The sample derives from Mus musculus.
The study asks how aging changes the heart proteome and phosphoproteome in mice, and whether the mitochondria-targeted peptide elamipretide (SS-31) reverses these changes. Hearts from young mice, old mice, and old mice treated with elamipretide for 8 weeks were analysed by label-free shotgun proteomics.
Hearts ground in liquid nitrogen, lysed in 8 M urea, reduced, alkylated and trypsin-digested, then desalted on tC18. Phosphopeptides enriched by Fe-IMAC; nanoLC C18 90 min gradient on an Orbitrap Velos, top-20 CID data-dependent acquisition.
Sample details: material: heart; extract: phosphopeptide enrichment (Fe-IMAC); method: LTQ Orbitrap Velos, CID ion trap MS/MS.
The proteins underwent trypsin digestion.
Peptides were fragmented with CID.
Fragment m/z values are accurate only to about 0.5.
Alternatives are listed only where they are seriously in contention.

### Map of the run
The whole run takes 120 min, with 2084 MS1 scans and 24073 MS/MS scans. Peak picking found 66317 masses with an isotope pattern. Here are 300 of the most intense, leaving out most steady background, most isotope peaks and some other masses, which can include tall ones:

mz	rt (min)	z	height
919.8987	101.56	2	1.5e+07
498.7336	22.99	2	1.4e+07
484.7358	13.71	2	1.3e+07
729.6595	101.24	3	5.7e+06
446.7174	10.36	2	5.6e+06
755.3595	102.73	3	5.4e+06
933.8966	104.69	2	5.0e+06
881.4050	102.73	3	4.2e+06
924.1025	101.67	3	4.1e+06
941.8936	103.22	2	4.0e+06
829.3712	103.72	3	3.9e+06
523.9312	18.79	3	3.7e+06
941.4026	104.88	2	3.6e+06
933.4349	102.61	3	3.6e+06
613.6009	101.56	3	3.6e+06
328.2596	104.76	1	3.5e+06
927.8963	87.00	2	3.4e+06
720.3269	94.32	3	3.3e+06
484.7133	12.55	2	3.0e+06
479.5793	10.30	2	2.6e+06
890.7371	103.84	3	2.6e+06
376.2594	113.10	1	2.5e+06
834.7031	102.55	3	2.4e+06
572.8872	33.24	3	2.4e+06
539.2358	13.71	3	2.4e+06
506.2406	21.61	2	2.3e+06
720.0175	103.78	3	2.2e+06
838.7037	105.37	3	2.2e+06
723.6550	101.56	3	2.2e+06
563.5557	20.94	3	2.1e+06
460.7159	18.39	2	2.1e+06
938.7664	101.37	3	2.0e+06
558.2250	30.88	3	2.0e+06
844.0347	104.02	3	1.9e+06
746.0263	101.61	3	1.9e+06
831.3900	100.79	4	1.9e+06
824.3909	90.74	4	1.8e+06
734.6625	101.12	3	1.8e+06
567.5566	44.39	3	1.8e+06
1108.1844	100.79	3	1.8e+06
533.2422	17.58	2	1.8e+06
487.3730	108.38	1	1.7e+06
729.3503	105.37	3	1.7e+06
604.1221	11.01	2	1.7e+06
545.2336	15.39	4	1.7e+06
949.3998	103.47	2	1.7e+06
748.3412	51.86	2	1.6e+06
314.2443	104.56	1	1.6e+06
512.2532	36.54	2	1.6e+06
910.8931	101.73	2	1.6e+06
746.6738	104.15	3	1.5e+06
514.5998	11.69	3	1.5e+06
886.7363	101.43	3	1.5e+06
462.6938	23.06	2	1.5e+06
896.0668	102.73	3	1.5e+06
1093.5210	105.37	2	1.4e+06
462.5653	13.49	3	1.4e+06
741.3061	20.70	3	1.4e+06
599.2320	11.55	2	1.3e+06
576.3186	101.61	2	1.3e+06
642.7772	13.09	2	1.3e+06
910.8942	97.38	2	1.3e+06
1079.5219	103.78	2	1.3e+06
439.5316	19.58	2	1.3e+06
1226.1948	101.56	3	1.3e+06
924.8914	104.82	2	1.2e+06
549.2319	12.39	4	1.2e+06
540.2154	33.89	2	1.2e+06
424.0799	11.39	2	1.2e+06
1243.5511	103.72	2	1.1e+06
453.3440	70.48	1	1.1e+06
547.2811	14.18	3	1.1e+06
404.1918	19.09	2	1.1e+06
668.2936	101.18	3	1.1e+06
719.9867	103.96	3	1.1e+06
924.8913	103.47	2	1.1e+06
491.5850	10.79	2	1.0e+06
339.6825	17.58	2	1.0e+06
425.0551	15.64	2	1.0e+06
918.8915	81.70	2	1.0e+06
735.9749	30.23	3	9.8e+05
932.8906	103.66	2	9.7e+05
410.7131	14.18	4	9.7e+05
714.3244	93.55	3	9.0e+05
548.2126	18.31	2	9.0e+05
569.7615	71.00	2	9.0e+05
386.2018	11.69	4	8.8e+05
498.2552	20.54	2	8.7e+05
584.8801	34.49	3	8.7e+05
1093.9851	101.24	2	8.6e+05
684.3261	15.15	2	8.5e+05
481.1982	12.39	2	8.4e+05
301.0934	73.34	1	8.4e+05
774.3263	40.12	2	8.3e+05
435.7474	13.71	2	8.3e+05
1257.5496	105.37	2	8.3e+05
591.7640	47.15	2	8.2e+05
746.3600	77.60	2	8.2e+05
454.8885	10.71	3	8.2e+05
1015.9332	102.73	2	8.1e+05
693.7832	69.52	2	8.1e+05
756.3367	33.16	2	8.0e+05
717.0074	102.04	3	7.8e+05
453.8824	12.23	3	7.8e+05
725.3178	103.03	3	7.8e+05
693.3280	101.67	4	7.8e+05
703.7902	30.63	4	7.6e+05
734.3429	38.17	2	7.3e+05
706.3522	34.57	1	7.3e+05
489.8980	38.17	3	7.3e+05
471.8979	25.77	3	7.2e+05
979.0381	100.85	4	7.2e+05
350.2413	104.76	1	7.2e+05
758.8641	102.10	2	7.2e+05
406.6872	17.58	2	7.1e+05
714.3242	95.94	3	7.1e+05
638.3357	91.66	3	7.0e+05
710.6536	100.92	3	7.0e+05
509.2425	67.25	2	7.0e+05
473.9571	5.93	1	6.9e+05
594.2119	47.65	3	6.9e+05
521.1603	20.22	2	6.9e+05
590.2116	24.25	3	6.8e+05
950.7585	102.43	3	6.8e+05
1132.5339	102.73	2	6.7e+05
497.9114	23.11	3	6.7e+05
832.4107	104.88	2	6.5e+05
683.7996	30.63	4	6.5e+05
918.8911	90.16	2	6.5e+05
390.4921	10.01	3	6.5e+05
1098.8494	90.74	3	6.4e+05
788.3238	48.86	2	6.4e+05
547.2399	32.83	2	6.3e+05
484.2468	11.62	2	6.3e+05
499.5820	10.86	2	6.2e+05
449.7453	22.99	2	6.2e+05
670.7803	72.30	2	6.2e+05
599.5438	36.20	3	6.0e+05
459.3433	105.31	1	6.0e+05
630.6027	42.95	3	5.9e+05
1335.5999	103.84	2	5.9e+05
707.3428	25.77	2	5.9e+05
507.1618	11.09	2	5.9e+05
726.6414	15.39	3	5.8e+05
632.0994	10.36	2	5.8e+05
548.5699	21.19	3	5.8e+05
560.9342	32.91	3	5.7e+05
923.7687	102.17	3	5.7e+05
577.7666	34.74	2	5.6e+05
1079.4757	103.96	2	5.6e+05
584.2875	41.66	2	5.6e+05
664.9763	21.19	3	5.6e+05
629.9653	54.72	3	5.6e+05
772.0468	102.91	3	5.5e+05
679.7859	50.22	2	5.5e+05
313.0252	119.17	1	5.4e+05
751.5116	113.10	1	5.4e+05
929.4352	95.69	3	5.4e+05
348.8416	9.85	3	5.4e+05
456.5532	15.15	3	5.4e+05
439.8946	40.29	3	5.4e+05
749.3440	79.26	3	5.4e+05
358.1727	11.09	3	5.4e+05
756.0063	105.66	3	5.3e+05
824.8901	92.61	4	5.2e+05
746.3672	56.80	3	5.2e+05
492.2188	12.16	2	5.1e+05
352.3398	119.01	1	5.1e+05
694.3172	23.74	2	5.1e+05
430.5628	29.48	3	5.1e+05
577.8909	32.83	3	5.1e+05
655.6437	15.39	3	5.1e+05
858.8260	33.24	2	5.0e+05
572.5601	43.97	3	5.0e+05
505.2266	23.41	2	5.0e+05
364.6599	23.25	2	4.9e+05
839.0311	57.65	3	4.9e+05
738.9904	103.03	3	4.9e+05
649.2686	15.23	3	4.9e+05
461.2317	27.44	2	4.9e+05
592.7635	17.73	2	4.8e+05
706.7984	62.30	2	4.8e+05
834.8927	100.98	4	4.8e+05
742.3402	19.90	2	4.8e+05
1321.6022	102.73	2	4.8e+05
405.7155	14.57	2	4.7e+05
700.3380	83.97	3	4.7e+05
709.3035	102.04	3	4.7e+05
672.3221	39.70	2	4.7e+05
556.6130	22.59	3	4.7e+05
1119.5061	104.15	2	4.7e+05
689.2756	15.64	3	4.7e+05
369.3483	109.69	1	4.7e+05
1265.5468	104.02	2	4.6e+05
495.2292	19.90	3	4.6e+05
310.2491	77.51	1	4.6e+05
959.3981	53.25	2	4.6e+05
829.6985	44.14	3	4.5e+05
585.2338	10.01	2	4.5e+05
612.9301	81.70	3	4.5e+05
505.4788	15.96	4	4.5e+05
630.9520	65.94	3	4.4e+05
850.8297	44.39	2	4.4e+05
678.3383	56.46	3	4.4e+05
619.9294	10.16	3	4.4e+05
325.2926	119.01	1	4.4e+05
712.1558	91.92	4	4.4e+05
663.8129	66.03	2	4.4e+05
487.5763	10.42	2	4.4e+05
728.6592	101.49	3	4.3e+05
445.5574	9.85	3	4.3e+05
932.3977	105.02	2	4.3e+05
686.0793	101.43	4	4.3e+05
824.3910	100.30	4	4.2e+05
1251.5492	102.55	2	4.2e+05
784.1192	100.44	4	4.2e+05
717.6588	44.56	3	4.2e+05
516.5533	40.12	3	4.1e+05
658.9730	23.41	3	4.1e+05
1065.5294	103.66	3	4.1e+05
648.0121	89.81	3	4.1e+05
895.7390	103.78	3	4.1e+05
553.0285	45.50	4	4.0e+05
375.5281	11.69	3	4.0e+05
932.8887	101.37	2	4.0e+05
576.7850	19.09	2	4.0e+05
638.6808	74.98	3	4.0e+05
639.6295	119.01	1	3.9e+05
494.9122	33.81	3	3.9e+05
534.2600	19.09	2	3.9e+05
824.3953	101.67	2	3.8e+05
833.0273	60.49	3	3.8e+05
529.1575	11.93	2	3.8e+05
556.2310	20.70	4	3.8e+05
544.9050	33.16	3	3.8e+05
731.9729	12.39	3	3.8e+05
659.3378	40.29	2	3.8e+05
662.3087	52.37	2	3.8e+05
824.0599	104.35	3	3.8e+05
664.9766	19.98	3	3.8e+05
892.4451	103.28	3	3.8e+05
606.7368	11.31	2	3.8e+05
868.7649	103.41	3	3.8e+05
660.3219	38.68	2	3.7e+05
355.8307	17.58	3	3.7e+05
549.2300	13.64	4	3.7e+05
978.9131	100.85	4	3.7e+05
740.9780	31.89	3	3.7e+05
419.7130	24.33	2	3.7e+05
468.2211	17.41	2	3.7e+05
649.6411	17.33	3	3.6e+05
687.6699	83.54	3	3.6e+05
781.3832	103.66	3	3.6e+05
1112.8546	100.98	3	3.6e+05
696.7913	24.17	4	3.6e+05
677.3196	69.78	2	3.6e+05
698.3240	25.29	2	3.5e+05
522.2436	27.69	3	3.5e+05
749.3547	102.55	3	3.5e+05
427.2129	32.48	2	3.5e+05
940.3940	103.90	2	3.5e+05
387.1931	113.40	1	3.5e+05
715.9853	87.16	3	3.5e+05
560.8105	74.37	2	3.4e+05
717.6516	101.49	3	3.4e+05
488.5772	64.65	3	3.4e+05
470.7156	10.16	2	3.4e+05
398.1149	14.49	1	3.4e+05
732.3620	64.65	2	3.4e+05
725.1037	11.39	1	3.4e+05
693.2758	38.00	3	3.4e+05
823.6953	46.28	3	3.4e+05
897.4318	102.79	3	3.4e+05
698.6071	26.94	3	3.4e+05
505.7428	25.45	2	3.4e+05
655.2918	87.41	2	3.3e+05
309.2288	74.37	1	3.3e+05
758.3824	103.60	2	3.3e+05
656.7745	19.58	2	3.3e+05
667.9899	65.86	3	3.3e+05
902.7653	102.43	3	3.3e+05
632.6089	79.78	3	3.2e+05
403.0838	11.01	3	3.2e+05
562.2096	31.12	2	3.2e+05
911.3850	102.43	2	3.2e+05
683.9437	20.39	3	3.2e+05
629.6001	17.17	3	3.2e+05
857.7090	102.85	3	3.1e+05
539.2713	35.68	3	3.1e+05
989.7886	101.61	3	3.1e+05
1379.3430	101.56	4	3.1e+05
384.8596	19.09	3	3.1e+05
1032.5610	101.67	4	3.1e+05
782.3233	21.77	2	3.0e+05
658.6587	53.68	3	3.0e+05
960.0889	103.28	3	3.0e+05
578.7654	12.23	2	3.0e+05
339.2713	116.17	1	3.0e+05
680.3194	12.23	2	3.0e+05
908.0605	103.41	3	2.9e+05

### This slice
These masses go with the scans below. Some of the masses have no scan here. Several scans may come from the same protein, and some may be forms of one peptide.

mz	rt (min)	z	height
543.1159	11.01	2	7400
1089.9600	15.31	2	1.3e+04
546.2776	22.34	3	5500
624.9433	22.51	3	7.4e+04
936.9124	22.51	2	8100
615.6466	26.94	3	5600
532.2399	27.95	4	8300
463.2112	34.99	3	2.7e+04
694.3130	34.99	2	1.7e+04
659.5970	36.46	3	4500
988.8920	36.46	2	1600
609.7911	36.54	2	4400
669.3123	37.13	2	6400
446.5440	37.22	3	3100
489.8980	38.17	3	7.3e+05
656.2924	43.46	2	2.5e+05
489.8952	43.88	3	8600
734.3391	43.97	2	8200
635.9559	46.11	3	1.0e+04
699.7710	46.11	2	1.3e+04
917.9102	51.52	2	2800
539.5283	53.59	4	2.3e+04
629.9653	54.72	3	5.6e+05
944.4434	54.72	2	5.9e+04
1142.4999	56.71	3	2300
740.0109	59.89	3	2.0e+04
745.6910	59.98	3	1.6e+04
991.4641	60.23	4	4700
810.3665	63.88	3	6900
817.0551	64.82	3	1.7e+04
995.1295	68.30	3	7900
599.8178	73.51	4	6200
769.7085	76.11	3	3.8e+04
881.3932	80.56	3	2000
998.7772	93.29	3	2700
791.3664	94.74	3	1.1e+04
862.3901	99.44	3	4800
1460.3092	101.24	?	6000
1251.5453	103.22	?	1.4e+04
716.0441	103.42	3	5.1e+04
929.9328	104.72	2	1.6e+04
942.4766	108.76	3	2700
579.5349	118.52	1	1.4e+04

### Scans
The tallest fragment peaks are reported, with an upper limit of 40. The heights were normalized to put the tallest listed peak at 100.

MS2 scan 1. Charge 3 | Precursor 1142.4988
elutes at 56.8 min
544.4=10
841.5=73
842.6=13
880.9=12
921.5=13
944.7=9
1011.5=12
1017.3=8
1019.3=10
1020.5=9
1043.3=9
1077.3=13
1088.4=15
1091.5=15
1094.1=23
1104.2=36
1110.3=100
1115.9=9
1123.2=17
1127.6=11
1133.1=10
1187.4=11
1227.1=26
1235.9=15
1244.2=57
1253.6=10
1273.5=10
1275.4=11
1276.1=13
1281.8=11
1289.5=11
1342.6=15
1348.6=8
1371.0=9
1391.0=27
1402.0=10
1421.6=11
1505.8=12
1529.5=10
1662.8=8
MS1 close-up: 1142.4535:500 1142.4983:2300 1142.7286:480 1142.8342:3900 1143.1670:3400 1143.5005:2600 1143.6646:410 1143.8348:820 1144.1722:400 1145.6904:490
Best hit: VSEEAESQQ[+0.9840]WDTS[+79.9663]KGDQVSQNGLPAEQGSPR (prob. 0.20); else VSEEAESQ[+0.9840]QWDTS[+79.9663]KGDQVSQNGLPAEQGSPR (prob. 0.20); else VSEEAESQQWDTS[+79.9663]KGDQVSQN[+0.9840]GLPAEQGSPR (prob. 0.15); else VSEEAESQQWDTSKGDQVS[+79.9663]QNGLPAEQGSPR isolated at M+1 (prob. 0.05)
Peak identities (first sequence):
y5+: 544.4
y8+: 841.5
y8+ M+1: 842.6
b16-H3PO4++: 880.9
y10+: 1011.5
b18++: 1043.3
precursor-H3PO4+++: 1110.3
b22-H3PO4++: 1187.4
b23-H3PO4++: 1244.2
y12+: 1253.6
b11-NH3+: 1273.5
y25++: 1391.0
b27++: 1505.8

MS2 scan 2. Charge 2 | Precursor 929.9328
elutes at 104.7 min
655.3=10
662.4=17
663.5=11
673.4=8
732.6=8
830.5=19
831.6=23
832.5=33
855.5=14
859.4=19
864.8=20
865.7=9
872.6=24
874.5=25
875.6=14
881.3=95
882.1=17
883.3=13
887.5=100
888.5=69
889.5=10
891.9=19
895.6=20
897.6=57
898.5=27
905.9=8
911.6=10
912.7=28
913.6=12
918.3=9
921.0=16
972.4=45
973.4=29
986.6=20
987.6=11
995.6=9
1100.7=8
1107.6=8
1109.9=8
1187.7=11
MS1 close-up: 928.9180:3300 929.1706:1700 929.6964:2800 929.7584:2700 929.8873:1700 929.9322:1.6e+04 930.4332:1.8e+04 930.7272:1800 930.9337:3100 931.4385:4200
Best hit: [+42.0106]-S[+79.9663]NYSVSLVGPAPWGFR (prob. 0.40); else [+42.0106]-SNYS[+79.9663]VSLVGPAPWGFR (prob. 0.35); else [+42.0106]-SNYSVS[+79.9663]LVGPAPWGFR (prob. 0.15)
Peak identities (first sequence):
b5-H2O+: 655.3
y5+: 662.4
b5+: 673.4
y7+: 830.5
b8-H3PO4+: 874.5
b8-H3PO4+ M+1: 875.6
precursor-H3PO4++: 881.3
y8+: 887.5
y8+ M+1: 888.5
precursor-H2O++: 921.0
b8+: 972.4
b8+ M+1: 973.4
y9+: 986.6
y9+ M+1: 987.6

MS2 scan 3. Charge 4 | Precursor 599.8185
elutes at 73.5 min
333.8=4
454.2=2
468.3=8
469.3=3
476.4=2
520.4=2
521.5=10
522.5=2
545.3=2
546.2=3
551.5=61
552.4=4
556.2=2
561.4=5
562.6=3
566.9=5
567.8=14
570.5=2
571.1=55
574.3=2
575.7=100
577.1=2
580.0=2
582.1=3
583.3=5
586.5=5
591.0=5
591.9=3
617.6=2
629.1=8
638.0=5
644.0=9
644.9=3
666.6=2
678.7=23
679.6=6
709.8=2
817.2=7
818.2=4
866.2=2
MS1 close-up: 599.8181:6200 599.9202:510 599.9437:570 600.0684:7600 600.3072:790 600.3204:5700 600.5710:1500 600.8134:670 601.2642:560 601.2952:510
Best hit: SSILQHERPPPLPPT[+79.9663]PTPVPR (prob. 0.65); else SSILQHERPPPLPPTPT[+79.9663]PVPR (prob. 0.15); else S[+79.9663]SILQHERPPPLPPTPTPVPR (prob. 0.05)
Peak identities (first sequence):
y4+: 468.3
y4+ M+1: 469.3
y9++: 521.5
precursor-H3PO4++++: 575.7
b17+++: 644.0
b12++: 678.7

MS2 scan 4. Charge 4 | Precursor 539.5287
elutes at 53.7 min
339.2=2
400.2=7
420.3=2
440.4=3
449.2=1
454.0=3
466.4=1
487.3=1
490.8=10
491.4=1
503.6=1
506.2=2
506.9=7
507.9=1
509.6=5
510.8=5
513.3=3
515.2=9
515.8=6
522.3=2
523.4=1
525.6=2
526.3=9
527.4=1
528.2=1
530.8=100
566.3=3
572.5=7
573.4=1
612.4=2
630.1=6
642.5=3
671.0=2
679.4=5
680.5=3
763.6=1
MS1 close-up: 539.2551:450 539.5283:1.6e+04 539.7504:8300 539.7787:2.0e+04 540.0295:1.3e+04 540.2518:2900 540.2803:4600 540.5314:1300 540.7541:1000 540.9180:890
Best hit: KPLSVSPSTDGLRSPS[+79.9663]PPPR (prob. 0.50); else KPLSVSPSTDGLRS[+79.9663]PSPPPR (prob. 0.40)
Peak identities (first sequence):
b10++: 506.9
precursor-H3PO4++++: 515.2
b11-H2O++: 526.3
y10++: 572.5
b6+: 612.4
y11++: 630.1

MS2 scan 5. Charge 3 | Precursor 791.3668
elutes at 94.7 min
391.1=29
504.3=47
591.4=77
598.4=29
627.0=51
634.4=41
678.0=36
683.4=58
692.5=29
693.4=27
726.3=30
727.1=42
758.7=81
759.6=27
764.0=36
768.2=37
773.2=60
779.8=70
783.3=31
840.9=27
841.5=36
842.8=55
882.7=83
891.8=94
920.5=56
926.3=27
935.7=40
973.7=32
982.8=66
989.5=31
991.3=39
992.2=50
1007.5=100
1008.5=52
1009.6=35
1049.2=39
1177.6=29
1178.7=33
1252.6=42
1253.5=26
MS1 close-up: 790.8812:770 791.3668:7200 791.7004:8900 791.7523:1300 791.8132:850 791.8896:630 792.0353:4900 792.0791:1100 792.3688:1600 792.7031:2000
Best hit: RGSVVS[+79.9663]EVDDAGISDLTSLDEK (prob. 0.55); else RGS[+79.9663]VVSEVDDAGISDLTSLDEK (prob. 0.35)
Peak identities (first sequence):
y3+: 391.1
y4+: 504.3
y5+: 591.4
b11++: 598.4
b12++: 627.0
b13-H3PO4++: 634.4
b14-H3PO4++: 678.0
b13++: 683.4
y6+: 692.5
b14++: 727.1
precursor-H3PO4+++: 758.7
b16++: 840.9
b17-H3PO4++: 842.8
b17++: 891.8
y8+: 920.5
b18-H2O++ or b18-NH3++: 926.3
y9+: 1007.5
y9+ M+1: 1008.5
b20++: 1049.2
y11+: 1177.6
b12+: 1252.6
b12+ M+1: 1253.5

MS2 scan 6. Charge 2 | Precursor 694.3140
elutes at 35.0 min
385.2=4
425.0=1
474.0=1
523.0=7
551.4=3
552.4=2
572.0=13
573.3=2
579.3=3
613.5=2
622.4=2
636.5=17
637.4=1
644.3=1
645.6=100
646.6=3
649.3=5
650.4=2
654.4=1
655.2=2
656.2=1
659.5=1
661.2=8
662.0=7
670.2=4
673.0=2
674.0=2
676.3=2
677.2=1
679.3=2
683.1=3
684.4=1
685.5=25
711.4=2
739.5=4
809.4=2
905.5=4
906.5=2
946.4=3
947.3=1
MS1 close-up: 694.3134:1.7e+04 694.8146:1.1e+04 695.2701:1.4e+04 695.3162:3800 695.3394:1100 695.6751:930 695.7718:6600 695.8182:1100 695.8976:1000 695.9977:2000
Best hit: SGTPVHC[+57.0215]PS[+79.9663]PIR (prob. 0.99)
Peak identities:
y3+: 385.2
y5-H3PO4+: 551.4
y9++: 572.0
y10-H3PO4++: 573.3
b6+: 579.3
y10++: 622.4
precursor-H3PO4++: 645.6
y5+: 649.3
y5+ M+1: 650.4
precursor-H2O++: 685.5
y6-H3PO4+: 711.4
b7+: 739.5
b9-H3PO4+: 905.5
b9-H3PO4+ M+1: 906.5
y7+: 946.4

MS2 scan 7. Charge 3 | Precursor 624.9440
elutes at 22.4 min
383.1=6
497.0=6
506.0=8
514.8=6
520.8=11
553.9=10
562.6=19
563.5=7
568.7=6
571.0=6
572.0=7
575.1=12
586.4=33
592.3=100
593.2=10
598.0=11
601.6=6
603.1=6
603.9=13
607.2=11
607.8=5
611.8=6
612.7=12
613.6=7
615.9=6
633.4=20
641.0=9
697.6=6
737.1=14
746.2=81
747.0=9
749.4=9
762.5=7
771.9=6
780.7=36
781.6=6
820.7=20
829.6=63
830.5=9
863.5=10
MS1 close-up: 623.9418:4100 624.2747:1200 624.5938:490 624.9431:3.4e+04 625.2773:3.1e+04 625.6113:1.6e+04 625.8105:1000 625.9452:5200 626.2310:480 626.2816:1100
Best hit: SQS[+79.9663]PLRGGM[+15.9949]TEAAQTDK (prob. 0.95)
Peak identities:
y5+: 562.6
y5+ M+1: 563.5
b11-H3PO4++: 572.0
precursor-H3PO4+++: 592.3
y6+: 633.4
y12++: 641.0
y13++: 697.6
y14-H2O++: 737.1
y14++: 746.2
b6+: 749.4
y7+: 762.5
y15-H3PO4++: 780.7
y15-H2O++: 820.7
y15++: 829.6
y8+ or b8+: 863.5

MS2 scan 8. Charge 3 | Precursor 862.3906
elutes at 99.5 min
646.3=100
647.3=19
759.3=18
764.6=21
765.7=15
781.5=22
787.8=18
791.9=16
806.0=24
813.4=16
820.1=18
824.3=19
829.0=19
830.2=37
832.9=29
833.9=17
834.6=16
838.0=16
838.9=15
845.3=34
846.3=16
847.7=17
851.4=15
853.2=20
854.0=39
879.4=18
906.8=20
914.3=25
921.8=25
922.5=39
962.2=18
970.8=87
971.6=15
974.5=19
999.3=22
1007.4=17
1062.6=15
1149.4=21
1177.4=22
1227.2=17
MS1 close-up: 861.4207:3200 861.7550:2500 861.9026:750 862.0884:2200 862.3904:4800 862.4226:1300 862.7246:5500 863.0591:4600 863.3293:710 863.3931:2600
Best hit: S[+79.9663]LLEQEVKPSTELEYLGPDEND (prob. 0.85)
Peak identities:
y6+: 646.3
y6+ M+1: 647.3
y7+: 759.3
b7-H3PO4+: 781.5
precursor-H3PO4+++: 830.2
y15++: 854.0
b7+: 879.4
b15++: 914.3
b16-H3PO4++: 921.8
y8+: 922.5
b16++: 970.8
b17++: 999.3
b8+: 1007.4

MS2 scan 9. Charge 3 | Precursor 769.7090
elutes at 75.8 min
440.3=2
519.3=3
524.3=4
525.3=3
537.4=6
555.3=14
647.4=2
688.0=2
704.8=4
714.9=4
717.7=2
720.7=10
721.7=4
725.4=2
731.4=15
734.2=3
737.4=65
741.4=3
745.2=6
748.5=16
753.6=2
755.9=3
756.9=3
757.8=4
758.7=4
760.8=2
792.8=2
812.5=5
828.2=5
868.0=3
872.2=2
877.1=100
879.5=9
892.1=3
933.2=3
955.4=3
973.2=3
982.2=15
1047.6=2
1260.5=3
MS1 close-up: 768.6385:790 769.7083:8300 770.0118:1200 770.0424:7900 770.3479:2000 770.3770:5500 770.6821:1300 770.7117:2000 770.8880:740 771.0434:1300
Best hit: VSSAPIPC[+57.0215]PS[+79.9663]PSPAPSAVPSPPK (prob. 0.70); else VSSAPIPC[+57.0215]PSPS[+79.9663]PAPSAVPSPPK (prob. 0.20)
Peak identities (first sequence):
y9++: 440.3
y11++: 524.3
b6-H2O+: 537.4
b6+: 555.3
precursor-H3PO4+++: 737.4
y15++: 748.5
b8+: 812.5
y17++: 877.1
y9+: 879.5
y19-H3PO4++: 933.2
y19++: 982.2
y11+: 1047.6
b12+: 1260.5

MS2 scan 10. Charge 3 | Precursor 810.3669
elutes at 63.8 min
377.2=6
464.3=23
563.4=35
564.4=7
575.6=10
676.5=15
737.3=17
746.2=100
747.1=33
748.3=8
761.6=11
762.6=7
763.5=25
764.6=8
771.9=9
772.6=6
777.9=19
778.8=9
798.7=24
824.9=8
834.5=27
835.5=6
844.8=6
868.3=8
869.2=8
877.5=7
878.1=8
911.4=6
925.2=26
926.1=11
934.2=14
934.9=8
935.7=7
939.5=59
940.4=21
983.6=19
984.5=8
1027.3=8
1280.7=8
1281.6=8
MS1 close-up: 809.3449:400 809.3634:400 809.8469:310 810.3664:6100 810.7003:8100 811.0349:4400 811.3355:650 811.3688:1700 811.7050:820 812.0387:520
Best hit: ASSSRSS[+79.9663]PVPIDDDTASIVSSDR (prob. 0.50); else AS[+79.9663]SSRSSPVPIDDDTASIVSSDR (prob. 0.15); else ASS[+79.9663]SRSSPVPIDDDTASIVSSDR (prob. 0.10); else ASSS[+79.9663]RSSPVPIDDDTASIVSSDR (prob. 0.10)
Peak identities (first sequence):
y3+: 377.2
y4+: 464.3
y5+: 563.4
y5+ M+1: 564.4
b11++: 575.6
y6+: 676.5
y14++: 746.2
y7+: 763.5
y7+ M+1: 764.6
precursor-H3PO4+++: 777.9
b15++: 798.7
b16-H2O++: 824.9
y8+: 834.5
y8+ M+1: 835.5
b17++: 877.5
a9+: 911.4
b18-H2O++: 925.2
b18++: 934.2
b19-H3PO4++: 934.9
y9+: 935.7
b9+: 939.5
b9+ M+1: 940.4
b19++: 983.6
b20++: 1027.3
y12+: 1280.7

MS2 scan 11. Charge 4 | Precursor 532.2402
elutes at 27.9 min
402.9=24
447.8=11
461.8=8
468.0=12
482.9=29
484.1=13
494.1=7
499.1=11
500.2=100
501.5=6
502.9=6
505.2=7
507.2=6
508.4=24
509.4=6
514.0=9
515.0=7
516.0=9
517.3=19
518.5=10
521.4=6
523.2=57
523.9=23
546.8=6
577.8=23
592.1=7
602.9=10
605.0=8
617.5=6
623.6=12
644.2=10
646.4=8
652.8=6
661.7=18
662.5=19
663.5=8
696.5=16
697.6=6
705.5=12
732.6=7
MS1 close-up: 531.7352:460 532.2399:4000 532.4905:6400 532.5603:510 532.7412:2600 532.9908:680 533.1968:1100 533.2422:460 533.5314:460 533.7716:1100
Best hit: [+27.9949]-VMHTQC[+57.0215]HSTPDSAEDVRK (prob. 0.70)
Peak identities:
b7++: 461.8
y4+: 517.3
y11++: 602.9
y5+: 646.4
b12++: 705.5

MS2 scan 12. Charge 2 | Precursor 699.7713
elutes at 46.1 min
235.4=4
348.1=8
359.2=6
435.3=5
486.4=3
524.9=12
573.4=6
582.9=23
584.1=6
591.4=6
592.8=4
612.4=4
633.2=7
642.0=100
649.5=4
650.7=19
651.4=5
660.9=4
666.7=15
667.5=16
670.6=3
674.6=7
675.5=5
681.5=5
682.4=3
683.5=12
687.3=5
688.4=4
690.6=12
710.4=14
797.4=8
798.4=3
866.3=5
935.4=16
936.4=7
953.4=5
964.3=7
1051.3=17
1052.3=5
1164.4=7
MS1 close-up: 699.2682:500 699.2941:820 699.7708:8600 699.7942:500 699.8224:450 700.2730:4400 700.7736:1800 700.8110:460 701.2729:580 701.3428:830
Best hit: SFISS[+79.9663]SPSS[+79.9663]PSR (prob. 0.55); else SFISSS[+79.9663]PSS[+79.9663]PSR (prob. 0.30)
Peak identities (first sequence):
b3+: 348.1
y3+: 359.2
b4+: 435.3
y10++: 582.9
b6-H3PO4+: 591.4
y6-H3PO4+: 612.4
precursor-H3PO4++: 650.7
precursor-H2O++: 690.6
y6+: 710.4
y7+: 797.4
y7+ M+1: 798.4
y8-H3PO4+: 866.3
y9-H3PO4+: 953.4
y8+: 964.3
y9+: 1051.3
y9+ M+1: 1052.3
y10+: 1164.4

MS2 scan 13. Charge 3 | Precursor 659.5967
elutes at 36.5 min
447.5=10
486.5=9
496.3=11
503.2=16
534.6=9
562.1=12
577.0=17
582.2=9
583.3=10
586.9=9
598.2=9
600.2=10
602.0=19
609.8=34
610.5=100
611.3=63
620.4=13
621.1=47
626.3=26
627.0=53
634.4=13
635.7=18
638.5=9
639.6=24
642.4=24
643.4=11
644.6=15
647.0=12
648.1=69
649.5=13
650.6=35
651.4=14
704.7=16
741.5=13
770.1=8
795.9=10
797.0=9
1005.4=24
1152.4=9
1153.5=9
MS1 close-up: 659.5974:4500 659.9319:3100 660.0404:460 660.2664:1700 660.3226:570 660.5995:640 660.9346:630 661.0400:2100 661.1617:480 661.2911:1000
Best hit: [-17.0265]-QPEDESHQAFSQNGS[+79.9663]PR (prob. 0.90)
Peak identities:
y4+: 496.3
b9++ or y13-H2O+++: 503.2
b10++: 577.0
b5+: 582.2
y5+: 610.5
b11++: 620.4
precursor-H3PO4+++: 627.0
y12-H3PO4++: 649.5
b13++: 741.5
b14++: 770.1
b9+: 1005.4
b10+: 1152.4

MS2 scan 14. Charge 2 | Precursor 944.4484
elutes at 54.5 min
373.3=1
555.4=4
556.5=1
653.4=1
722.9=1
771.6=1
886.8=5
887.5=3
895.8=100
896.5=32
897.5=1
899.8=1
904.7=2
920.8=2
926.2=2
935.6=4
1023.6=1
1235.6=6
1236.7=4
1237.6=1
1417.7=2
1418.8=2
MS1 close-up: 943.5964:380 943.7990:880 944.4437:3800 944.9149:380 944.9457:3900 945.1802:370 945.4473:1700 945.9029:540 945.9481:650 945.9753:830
Best hit: SC[+57.0215]VPAPRPSAPDLS[+79.9663]PTR (prob. 0.90)
Peak identities:
y3+: 373.3
y5-H3PO4+: 555.4
y5-H3PO4+ M+1: 556.5
y5+: 653.4
precursor-H3PO4++: 895.8
b12+: 1235.6
b12+ M+1: 1236.7
b14-H3PO4+: 1417.7
b14-H3PO4+ M+1: 1418.8

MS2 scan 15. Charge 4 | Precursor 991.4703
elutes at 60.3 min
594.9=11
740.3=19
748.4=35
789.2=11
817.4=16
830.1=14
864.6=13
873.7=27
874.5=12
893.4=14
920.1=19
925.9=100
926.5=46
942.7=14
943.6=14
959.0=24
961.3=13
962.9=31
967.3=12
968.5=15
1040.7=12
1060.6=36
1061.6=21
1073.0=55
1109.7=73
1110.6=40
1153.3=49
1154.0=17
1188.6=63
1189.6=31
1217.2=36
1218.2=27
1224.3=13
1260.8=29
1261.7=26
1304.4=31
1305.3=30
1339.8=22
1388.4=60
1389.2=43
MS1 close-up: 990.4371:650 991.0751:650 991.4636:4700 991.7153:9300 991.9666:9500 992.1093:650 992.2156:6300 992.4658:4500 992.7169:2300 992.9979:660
Best hit: KSSSTQEPSQQPASSGASPLSASEGPES[+79.9663]PGSSRPSVAGLR (prob. 0.85)
Peak identities:
b11++: 594.9
b7+: 748.4
y15++: 789.2
y16++ or a8+: 817.4
b17++: 830.1
b18++: 873.7
y28+++ or y29-H3PO4+++: 893.4
y29+++ or y18++: 925.9
y9+: 942.7
y19++: 961.3
precursor-H3PO4++++: 967.3
y30+++: 968.5
b10+ or y22-H3PO4++: 1060.6
y33+++: 1073.0
y22++: 1109.7
y23++: 1153.3
b11+ or y24++: 1188.6
y25++: 1217.2
y26++: 1260.8
y27++: 1304.4
y29++: 1388.4

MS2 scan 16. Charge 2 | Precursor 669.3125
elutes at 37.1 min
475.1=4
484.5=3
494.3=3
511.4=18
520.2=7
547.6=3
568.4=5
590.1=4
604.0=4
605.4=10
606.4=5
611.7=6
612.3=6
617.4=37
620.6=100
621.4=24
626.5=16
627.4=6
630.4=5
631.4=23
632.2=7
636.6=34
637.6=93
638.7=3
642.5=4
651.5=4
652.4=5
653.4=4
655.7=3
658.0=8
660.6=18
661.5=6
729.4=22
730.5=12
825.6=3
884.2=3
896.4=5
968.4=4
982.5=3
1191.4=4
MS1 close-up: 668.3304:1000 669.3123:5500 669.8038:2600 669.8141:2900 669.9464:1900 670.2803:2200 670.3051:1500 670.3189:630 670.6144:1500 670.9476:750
Best hit: KEIAS[+79.9663]PPC[+57.0215]VEK (prob. 0.99)
Peak identities:
y8++: 484.5
b5-H3PO4+: 511.4
y10++: 605.4
precursor-H3PO4++: 620.6
precursor-H2O++: 660.6
y6+: 729.4
y6+ M+1: 730.5
y7+: 896.4
y9-H3PO4+: 982.5

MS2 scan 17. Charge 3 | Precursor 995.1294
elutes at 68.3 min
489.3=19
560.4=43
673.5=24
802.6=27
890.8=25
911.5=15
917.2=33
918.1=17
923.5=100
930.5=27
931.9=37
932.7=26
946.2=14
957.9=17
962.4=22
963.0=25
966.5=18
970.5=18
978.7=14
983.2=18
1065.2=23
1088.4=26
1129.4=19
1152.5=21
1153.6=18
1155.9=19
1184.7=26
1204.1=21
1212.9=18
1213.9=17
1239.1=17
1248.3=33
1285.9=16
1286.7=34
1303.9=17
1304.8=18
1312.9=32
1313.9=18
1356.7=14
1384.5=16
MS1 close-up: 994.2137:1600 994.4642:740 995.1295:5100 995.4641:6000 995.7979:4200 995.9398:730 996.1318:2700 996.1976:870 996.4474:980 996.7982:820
Best hit: SEPVSVQKPTVTS[+79.9663]VC[+57.0215]SESAQELAEGQR (prob. 0.50); else SEPVSVQKPTVT[+79.9663]SVC[+57.0215]SESAQELAEGQR (prob. 0.15); else SEPVSVQKPTVTSVC[+57.0215]S[+79.9663]ESAQELAEGQR (prob. 0.10); else SEPVS[+79.9663]VQKPTVTSVC[+57.0215]SESAQELAEGQR (prob. 0.05)
Peak identities (first sequence):
y4+: 489.3
y5+: 560.4
y6+: 673.5
y7+: 802.6
y24+++ or y25-H3PO4+++: 890.8
y25+++: 923.5
y8+: 930.5
b19-H3PO4++: 978.7
b18-H2O++: 983.2
y19++: 1065.2
y20++: 1129.4
b22++: 1212.9
b23-H2O++: 1239.1
b23++: 1248.3
b24-H2O++: 1303.9
y12+: 1304.8
b24++: 1312.9
y25++: 1384.5

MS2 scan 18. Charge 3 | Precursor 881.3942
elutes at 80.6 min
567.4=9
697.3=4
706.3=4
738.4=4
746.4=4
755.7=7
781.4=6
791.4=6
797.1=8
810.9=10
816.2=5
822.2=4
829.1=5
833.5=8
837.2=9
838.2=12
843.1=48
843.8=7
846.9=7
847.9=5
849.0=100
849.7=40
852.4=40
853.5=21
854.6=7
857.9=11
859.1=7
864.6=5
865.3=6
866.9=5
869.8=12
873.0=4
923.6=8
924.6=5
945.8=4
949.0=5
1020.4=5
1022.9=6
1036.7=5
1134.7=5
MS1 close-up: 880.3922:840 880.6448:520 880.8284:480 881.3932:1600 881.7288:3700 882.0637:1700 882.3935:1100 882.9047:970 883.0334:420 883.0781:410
Best hit: GVDT[+79.9663]VSRSSLEMS[+79.9663]PLAPVTNHER (prob. 0.20); else GVDTVS[+79.9663]RSSLEMS[+79.9663]PLAPVTNHER (prob. 0.20); else GVDTVSRSS[+79.9663]LEMS[+79.9663]PLAPVTNHER (prob. 0.15); else GVDTVSRS[+79.9663]SLEMS[+79.9663]PLAPVTNHER (prob. 0.15)
Peak identities (first sequence):
y10++: 567.4
b13-H3PO4++: 706.3
precursor-H3PO4+++: 849.0
y7+: 852.4
y7+ M+1: 853.5
y8+: 923.6
y9+: 1036.7

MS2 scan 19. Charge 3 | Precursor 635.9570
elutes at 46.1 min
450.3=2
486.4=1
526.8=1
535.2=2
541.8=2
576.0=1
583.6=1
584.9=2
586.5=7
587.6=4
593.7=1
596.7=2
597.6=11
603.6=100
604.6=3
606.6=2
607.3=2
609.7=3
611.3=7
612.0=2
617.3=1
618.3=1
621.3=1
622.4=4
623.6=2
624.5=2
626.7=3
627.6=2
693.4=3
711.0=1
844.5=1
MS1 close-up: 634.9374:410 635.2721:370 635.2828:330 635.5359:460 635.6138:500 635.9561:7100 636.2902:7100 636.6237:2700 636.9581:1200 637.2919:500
Best hit: SLERPSS[+79.9663]SASMAGDFRK (prob. 0.35); else SLERPS[+79.9663]SSASMAGDFRK (prob. 0.30); else SLERPSSSAS[+79.9663]MAGDFRK (prob. 0.20); else SLERPSSS[+79.9663]ASMAGDFRK (prob. 0.10)
Peak identities (first sequence):
precursor-H3PO4+++: 603.6
y6+: 693.4

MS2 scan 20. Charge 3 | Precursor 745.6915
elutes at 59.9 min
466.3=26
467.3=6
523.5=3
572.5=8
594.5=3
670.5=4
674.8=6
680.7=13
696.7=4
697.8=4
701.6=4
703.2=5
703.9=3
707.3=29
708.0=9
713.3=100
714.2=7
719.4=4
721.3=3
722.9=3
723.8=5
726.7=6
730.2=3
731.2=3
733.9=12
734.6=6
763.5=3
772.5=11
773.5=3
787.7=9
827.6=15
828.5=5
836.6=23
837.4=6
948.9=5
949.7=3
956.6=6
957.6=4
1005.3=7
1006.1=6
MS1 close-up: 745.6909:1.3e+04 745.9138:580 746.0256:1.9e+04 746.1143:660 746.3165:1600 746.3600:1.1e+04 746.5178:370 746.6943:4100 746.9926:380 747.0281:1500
Best hit: KPLSVS[+79.9663]PSTDGLRSPS[+79.9663]PPPR (prob. 0.55); else KPLS[+79.9663]VSPSTDGLRSPS[+79.9663]PPPR (prob. 0.25); else KPLSVS[+79.9663]PSTDGLRS[+79.9663]PSPPPR (prob. 0.05)
Peak identities (first sequence):
y4+: 466.3
y4+ M+1: 467.3
y10-H3PO4++: 523.5
y10++: 572.5
b6-H3PO4+: 594.5
y13-H3PO4++: 674.8
y12++: 680.7
precursor-H3PO4+++: 713.3
y7-H3PO4+: 719.4
y6+: 730.2
y14++: 772.5
b16-H3PO4++: 836.6
y17++: 948.9

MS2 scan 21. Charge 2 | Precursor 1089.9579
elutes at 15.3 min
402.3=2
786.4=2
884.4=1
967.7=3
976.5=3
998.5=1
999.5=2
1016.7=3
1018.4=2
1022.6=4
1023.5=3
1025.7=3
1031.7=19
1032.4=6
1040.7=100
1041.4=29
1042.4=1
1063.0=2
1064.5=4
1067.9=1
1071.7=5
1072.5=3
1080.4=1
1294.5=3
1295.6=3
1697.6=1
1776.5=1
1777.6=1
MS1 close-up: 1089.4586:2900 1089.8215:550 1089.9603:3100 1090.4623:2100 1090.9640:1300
Best hit: VMHTQC[+57.0215]HSTPDS[+79.9663]AEDVRK isolated at M+1 (prob. 0.90)
Peak identities:
y3+: 402.3
y7-H3PO4+: 786.4
y7+: 884.4
b17-H3PO4++: 967.7
y9-H3PO4+: 998.5
y8+: 999.5
y17-NH3++: 1031.7
precursor-H3PO4++: 1040.7
b9-H2O+: 1064.5
b11+: 1294.5
b11+ M+1: 1295.6

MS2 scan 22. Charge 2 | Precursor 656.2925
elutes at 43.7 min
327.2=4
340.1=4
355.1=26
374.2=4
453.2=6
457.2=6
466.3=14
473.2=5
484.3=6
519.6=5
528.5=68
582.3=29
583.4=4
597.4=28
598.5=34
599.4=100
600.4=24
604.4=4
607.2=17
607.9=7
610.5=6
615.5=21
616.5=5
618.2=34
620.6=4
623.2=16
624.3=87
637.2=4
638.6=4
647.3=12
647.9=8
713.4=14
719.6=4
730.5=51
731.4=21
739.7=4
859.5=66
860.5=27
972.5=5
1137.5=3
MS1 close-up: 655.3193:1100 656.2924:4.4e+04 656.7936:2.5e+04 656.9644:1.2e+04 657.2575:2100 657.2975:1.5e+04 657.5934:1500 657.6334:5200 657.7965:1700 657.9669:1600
Best hit: AS[+79.9663]TIEMPQQAR (prob. 0.70); else AST[+79.9663]IEMPQQAR (prob. 0.30)
Peak identities (first sequence):
b3+: 340.1
b4-H3PO4+: 355.1
y3+: 374.2
b4+: 453.2
y9-H2O++: 528.5
b5+: 582.3
b5+ M+1: 583.4
y5+: 599.4
y5+ M+1: 600.4
precursor-H3PO4++: 607.2
b6-H3PO4+: 615.5
b6-H3PO4+ M+1: 616.5
precursor-H2O++: 647.3
b6+ or y6-NH3+: 713.4
y6+: 730.5
y6+ M+1: 731.4
y7+: 859.5
y7+ M+1: 860.5
y8+: 972.5
b10+: 1137.5

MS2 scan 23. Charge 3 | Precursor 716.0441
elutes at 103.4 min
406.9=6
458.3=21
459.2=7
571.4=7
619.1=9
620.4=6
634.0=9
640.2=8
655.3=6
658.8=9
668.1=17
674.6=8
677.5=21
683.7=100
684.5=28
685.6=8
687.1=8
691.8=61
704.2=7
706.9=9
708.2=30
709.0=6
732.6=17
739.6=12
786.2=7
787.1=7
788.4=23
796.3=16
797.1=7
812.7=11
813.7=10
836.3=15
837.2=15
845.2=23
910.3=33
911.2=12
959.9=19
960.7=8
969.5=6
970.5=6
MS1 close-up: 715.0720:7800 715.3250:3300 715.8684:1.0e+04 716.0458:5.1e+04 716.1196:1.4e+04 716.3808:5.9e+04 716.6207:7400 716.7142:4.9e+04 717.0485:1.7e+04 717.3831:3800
Best hit: LDVFTRPAS[+79.9663]PGLQLLPWR (prob. 0.99)
Peak identities:
y3+: 458.3
y3+ M+1: 459.2
y4+: 571.4
b12-H3PO4++: 619.1
b12++: 668.1
precursor-H3PO4+++: 683.7
y12++: 708.2
b6+: 732.6
b14-H3PO4++: 739.6
y13++: 786.2
b14++: 788.4
b15-H3PO4++: 796.3
y6+: 812.7
b15-H2O++ or y14++: 836.3
b15++: 845.2
y15++: 910.3
y16++: 959.9
b9-H3PO4+: 969.5

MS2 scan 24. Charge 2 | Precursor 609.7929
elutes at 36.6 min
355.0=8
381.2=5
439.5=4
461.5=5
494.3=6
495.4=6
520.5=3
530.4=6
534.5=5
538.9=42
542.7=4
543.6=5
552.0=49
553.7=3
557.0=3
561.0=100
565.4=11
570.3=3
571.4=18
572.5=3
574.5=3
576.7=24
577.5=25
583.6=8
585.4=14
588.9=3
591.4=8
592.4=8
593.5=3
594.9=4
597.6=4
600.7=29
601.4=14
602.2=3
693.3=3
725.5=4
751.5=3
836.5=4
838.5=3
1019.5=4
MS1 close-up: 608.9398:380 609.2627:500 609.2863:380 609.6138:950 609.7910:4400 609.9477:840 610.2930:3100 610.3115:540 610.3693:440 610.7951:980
Best hit: AQTS[+79.9663]KELSFK (prob. 0.65); else AQT[+79.9663]SKELSFK (prob. 0.35)
Peak identities (first sequence):
y3+: 381.2
y8-H3PO4++: 461.5
y4+: 494.3
precursor-H3PO4++: 561.0
y9-H2O++: 565.4
y9++: 574.5
precursor-H2O++: 600.7
y6+: 751.5
b7+: 838.5
y8+: 1019.5

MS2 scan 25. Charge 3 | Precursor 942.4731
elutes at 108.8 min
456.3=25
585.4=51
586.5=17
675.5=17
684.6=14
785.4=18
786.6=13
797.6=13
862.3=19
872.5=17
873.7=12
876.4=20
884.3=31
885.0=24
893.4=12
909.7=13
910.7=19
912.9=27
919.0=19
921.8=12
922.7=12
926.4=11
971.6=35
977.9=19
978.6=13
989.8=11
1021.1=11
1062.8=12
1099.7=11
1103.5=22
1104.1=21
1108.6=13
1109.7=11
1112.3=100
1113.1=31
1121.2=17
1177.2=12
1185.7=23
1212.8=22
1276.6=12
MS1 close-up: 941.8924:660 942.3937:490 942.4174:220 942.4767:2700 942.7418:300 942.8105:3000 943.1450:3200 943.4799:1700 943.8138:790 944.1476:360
Best hit: [+27.9949]-VFQSNANYAENFIQSIVSTVEPALR (prob. 0.25)
Peak identities:
y4+: 456.3
y5+: 585.4
y5+ M+1: 586.5
b6+: 675.5
y6+: 684.6
y7+: 785.4
y8+: 872.5
y8+ M+1: 873.7
b16-H2O++: 919.0
y9+: 971.6
b17++: 977.9
b18++: 1021.1
b19-H2O++: 1062.8
b20++: 1121.2
b21++: 1185.7
y23++: 1276.6

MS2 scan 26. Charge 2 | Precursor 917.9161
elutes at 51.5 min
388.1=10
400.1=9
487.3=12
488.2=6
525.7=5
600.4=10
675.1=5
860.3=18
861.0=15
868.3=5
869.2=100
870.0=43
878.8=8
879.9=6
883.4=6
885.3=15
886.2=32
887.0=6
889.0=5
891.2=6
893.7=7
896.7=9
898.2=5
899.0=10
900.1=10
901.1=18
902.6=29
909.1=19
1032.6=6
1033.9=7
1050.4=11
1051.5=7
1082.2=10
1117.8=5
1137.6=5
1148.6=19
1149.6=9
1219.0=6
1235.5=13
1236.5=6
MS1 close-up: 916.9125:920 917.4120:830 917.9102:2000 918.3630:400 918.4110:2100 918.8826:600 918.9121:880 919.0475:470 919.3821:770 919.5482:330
Best hit: RNES[+79.9663]LT[+79.9663]ATDSLRGVR (prob. 0.20); else RNES[+79.9663]LTAT[+79.9663]DSLRGVR (prob. 0.15); else RNESLT[+79.9663]AT[+79.9663]DSLRGVR (prob. 0.10); else RNES[+79.9663]LTATDS[+79.9663]LRGVR (prob. 0.10)
Peak identities (first sequence):
b3+: 400.1
y4+: 487.3
b9-H3PO4++: 525.7
y5+: 600.4
precursor-H3PO4++: 869.2
precursor-H2O++: 909.1
b9-H3PO4+: 1050.4
b9-H3PO4+ M+1: 1051.5
b10+: 1235.5
b10+ M+1: 1236.5

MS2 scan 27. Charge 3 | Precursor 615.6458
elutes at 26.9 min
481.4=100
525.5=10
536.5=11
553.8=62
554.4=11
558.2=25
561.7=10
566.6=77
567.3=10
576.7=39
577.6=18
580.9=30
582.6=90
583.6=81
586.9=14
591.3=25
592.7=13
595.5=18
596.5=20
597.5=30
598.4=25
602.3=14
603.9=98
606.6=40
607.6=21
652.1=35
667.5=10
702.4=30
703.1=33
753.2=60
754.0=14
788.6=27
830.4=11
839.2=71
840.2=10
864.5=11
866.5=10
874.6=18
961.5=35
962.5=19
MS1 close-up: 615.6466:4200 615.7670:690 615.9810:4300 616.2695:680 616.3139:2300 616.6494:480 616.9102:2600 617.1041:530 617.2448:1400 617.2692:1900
Best hit: PATATTAAAQPPTAHGPER (prob. 0.99)
Peak identities:
y9++: 481.4
y11++: 580.9
y13++: 652.1
y14++: 702.4
y15++: 753.2
y16++: 788.6
y17++: 839.2
y8+: 864.5
y18++: 874.6
y9+: 961.5
y9+ M+1: 962.5

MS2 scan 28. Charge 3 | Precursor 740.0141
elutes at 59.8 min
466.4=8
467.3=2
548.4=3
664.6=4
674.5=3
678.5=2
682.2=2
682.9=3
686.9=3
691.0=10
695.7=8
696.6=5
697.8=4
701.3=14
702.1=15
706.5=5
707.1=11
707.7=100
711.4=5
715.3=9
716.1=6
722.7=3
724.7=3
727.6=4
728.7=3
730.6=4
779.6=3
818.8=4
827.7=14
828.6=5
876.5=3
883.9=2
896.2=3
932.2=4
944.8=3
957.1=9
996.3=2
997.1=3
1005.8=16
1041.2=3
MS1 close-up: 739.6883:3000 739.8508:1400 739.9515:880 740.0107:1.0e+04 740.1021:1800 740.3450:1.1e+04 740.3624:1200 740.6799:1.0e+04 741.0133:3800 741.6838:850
Best hit: HAFSPVASVESASGETLHS[+79.9663]PK (prob. 0.35); else HAFSPVASVES[+79.9663]ASGETLHSPK (prob. 0.15); else HAFSPVASVESAS[+79.9663]GETLHSPK (prob. 0.15); else HAFS[+79.9663]PVASVESASGETLHSPK (prob. 0.10)
Peak identities (first sequence):
precursor-H3PO4+++: 707.7
y13++: 711.4
y19++: 1005.8
y20++: 1041.2

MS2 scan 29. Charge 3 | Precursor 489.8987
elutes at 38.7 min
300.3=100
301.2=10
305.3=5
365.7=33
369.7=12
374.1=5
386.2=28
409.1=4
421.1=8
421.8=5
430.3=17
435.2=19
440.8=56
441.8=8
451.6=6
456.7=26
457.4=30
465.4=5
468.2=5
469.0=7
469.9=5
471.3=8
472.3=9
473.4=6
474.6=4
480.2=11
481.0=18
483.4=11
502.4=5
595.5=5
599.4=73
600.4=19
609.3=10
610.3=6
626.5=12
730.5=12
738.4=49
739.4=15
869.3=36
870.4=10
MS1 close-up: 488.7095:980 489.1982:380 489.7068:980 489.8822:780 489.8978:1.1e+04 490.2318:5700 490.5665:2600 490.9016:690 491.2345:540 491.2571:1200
Best hit: RAS[+79.9663]TIEMPQQAR (prob. 0.70); else RAST[+79.9663]IEMPQQAR (prob. 0.20)
Peak identities (first sequence):
y5++: 300.3
b5++: 305.3
y6++: 365.7
b6++: 369.7
b7-H3PO4++: 386.2
y7++: 430.3
b7++: 435.2
precursor-H3PO4+++: 457.4
y4+: 502.4
y5+: 599.4
y5+ M+1: 600.4
b5+: 609.3
y6+: 730.5
b6+: 738.4
b6+ M+1: 739.4
b7+: 869.3
b7+ M+1: 870.4

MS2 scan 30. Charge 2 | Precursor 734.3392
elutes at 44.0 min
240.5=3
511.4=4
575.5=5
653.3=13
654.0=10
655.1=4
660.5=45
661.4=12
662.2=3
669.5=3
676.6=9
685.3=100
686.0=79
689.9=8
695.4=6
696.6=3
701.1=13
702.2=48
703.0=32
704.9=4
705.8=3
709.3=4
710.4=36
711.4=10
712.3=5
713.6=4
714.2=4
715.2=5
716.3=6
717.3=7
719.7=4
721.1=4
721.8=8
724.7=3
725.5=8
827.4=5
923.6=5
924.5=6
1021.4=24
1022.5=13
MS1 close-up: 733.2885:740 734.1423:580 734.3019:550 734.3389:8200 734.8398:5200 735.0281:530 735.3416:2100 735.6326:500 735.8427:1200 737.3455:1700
Best hit: [+42.0106]-M[+15.9949]EKPPS[+79.9663]PPPPPR (prob. 0.90)
Peak identities:
y9++: 511.4
y10++: 575.5
y6+: 660.5
y6+ M+1: 661.4
precursor-H3PO4++: 685.3
b6-H3PO4+: 710.4
b6-H3PO4+ M+1: 711.4
precursor-H2O++: 725.5
y7+: 827.4
y9-H3PO4+: 923.6
y8+: 924.5
y9+: 1021.4
y9+ M+1: 1022.5

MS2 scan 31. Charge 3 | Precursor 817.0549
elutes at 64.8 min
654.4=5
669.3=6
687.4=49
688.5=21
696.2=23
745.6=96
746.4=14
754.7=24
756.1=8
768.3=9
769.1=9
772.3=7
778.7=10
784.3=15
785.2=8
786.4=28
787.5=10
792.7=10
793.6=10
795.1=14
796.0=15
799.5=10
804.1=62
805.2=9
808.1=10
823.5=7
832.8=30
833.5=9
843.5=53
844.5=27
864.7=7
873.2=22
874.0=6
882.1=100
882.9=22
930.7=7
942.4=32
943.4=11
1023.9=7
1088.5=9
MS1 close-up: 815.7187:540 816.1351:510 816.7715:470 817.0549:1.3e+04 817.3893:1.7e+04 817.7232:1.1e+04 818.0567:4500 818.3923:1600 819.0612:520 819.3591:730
Best hit: AST[+79.9663]PKEQDLEGATVVGVPGEEQK (prob. 0.50); else AS[+79.9663]TPKEQDLEGATVVGVPGEEQK (prob. 0.30); else ASTPKEQDLEGAT[+79.9663]VVGVPGEEQK (prob. 0.05)
Peak identities (first sequence):
b12++: 654.4
y6-H2O+: 669.3
y6+: 687.4
y6+ M+1: 688.5
b14++ or b15-H3PO4++: 754.7
y7+: 786.4
y7+ M+1: 787.5
y22+++: 793.6
b15-H2O++: 795.1
b15++: 804.1
b16-H2O++: 823.5
b16++ or b17-H3PO4++: 832.8
y8+: 843.5
y8+ M+1: 844.5
b17++: 882.1
b18++: 930.7
y9+: 942.4
y9+ M+1: 943.4

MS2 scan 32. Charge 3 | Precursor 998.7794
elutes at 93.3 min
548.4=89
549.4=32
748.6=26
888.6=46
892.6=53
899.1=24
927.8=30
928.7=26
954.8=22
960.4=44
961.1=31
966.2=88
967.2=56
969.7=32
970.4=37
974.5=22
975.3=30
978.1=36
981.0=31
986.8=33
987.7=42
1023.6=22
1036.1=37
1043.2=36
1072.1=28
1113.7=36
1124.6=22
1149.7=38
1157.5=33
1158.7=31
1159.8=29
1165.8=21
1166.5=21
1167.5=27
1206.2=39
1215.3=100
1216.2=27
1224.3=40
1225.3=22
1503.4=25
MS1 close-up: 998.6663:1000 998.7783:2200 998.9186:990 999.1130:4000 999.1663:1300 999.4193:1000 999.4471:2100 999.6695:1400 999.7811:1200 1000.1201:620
Best hit: S[+79.9663]LDSAETYSQHAQSLDGTMGSSIPLYR (prob. 0.25); else SLDS[+79.9663]AETYSQHAQSLDGTMGSSIPLYR (prob. 0.20); else SLDSAETYS[+79.9663]QHAQSLDGTMGSSIPLYR (prob. 0.10); else SLDSAET[+79.9663]YSQHAQSLDGTMGSSIPLYR (prob. 0.10)
Peak identities (first sequence):
y4+: 548.4
y4+ M+1: 549.4
y6+: 748.6
y8+: 892.6
precursor-H3PO4+++: 966.2
y18++: 981.0
b18++: 986.8
y9+: 1023.6
y10+: 1124.6
b22++: 1167.5
b23++: 1224.3

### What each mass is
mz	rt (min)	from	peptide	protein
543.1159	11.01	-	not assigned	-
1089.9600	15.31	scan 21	VMHTQC[+57.0215]HSTPDS[+79.9663]AEDVRK isolated at M+1	Ahsg
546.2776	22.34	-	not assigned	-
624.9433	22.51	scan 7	SQS[+79.9663]PLRGGM[+15.9949]TEAAQTDK	Bag3
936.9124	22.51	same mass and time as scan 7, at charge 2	SQS[+79.9663]PLRGGM[+15.9949]TEAAQTDK	Bag3
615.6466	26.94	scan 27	PATATTAAAQPPTAHGPER	Bag3
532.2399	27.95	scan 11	[+27.9949]-VMHTQC[+57.0215]HSTPDSAEDVRK (uncertain)	Ahsg, if the peptide is right
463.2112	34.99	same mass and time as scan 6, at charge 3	SGTPVHC[+57.0215]PS[+79.9663]PIR	Bag3
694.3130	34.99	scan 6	SGTPVHC[+57.0215]PS[+79.9663]PIR	Bag3
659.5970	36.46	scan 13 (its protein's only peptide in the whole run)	[-17.0265]-QPEDESHQAFSQNGS[+79.9663]PR	Magi3 (rests on one peptide)
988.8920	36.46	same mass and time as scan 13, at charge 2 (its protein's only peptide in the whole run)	[-17.0265]-QPEDESHQAFSQNGS[+79.9663]PR	Magi3 (rests on one peptide)
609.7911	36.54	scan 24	AQTS[+79.9663]KELSFK (site uncertain)	Sorbs2
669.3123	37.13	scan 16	KEIAS[+79.9663]PPC[+57.0215]VEK	Map4
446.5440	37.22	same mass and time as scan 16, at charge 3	KEIAS[+79.9663]PPC[+57.0215]VEK	Map4
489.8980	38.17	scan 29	RAS[+79.9663]TIEMPQQAR (site uncertain)	Pln
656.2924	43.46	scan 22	AS[+79.9663]TIEMPQQAR (site uncertain)	Pln
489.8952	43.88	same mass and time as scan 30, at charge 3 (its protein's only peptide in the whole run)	[+42.0106]-M[+15.9949]EKPPS[+79.9663]PPPPPR	Txnrd3 (rests on one peptide)
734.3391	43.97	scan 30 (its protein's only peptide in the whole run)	[+42.0106]-M[+15.9949]EKPPS[+79.9663]PPPPPR	Txnrd3 (rests on one peptide)
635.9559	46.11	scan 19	SLERPSS[+79.9663]SASMAGDFRK (site uncertain)	Sorbs2
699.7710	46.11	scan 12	SFISS[+79.9663]SPSS[+79.9663]PSR (site uncertain)	Sorbs2
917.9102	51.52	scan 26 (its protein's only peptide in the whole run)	RNES[+79.9663]LT[+79.9663]ATDSLRGVR (only a guess)	Sh3pxd2a, if the peptide is right (rests on one peptide)
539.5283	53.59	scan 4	KPLSVSPSTDGLRSPS[+79.9663]PPPR (site uncertain)	Sorbs2
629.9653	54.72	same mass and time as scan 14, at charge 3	SC[+57.0215]VPAPRPSAPDLS[+79.9663]PTR	Sorbs2
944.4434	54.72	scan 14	SC[+57.0215]VPAPRPSAPDLS[+79.9663]PTR	Sorbs2
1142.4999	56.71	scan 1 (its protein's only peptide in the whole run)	VSEEAESQQ[+0.9840]WDTS[+79.9663]KGDQVSQNGLPAEQGSPR (only a guess)	Sptbn1, if the peptide is right (rests on one peptide)
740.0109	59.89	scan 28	HAFSPVASVESASGETLHS[+79.9663]PK (only a guess)	Ahsg, if the peptide is right
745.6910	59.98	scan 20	KPLSVS[+79.9663]PSTDGLRSPS[+79.9663]PPPR (site uncertain)	Sorbs2
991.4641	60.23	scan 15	KSSSTQEPSQQPASSGASPLSASEGPES[+79.9663]PGSSRPSVAGLR	a variant or close relative of Pdlim5
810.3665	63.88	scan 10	ASSSRSS[+79.9663]PVPIDDDTASIVSSDR (site uncertain)	Lrrfip2
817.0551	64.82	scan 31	AST[+79.9663]PKEQDLEGATVVGVPGEEQK (site uncertain)	Mapt
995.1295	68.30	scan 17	SEPVSVQKPTVTS[+79.9663]VC[+57.0215]SESAQELAEGQR (site uncertain)	a variant or close relative of Pdlim5
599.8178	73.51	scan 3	SSILQHERPPPLPPT[+79.9663]PTPVPR (site uncertain)	Sorbs2
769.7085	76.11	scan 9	VSSAPIPC[+57.0215]PS[+79.9663]PSPAPSAVPSPPK (site uncertain)	Bag3
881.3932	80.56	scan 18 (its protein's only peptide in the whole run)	GVDT[+79.9663]VSRSSLEMS[+79.9663]PLAPVTNHER (only a guess)	Scn5a, if the peptide is right (rests on one peptide)
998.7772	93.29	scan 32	S[+79.9663]LDSAETYSQHAQSLDGTMGSSIPLYR (only a guess)	Sorbs2, if the peptide is right
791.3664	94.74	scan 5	RGSVVS[+79.9663]EVDDAGISDLTSLDEK (site uncertain)	Lrrfip2
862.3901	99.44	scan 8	S[+79.9663]LLEQEVKPSTELEYLGPDEND	Slc2a4
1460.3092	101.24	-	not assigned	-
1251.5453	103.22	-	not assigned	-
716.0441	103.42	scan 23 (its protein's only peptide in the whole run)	LDVFTRPAS[+79.9663]PGLQLLPWR	Ppp1r13l (rests on one peptide)
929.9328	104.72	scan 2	[+42.0106]-S[+79.9663]NYSVSLVGPAPWGFR (site uncertain)	Pdlim5
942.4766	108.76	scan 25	[+27.9949]-VFQSNANYAENFIQSIVSTVEPALR (only a guess)	Pgm1, if the peptide is right
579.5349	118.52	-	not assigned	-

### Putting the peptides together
- Scans 2, 15 and 17: 3 peptides of PDZ and LIM domain protein 5 (Pdlim5, Q8CI51) or of its close relatives.
- Scans 3, 4, 12, 14, 19, 20 and 24: 6 peptides of Sorbin and SH3 domain containing 2 (Sorbs2, B2RXQ9). These scans cover residues 246-266, 271-307, 318-334, 373-384 and 428-437 of its 652 residues. Scan 32 may belong here too.
- Scans 5 and 10: 2 peptides of Leucine-rich repeat flightless-interacting protein 2 (Lrrfip2, A0A668KLE1). These scans cover residues 231-253 and 275-296 of its 722 residues.
- Scans 6, 7, 9 and 27: 4 peptides of BAG family molecular chaperone regulator 3 (Bag3, Q9JLV1). These scans cover residues 136-152, 158-176, 289-300 and 371-393 of its 577 residues.
- Scans 22 and 29: 2 peptides of Phospholamban (Pln, P61014). These scans cover residues 14-25 of its 52 residues.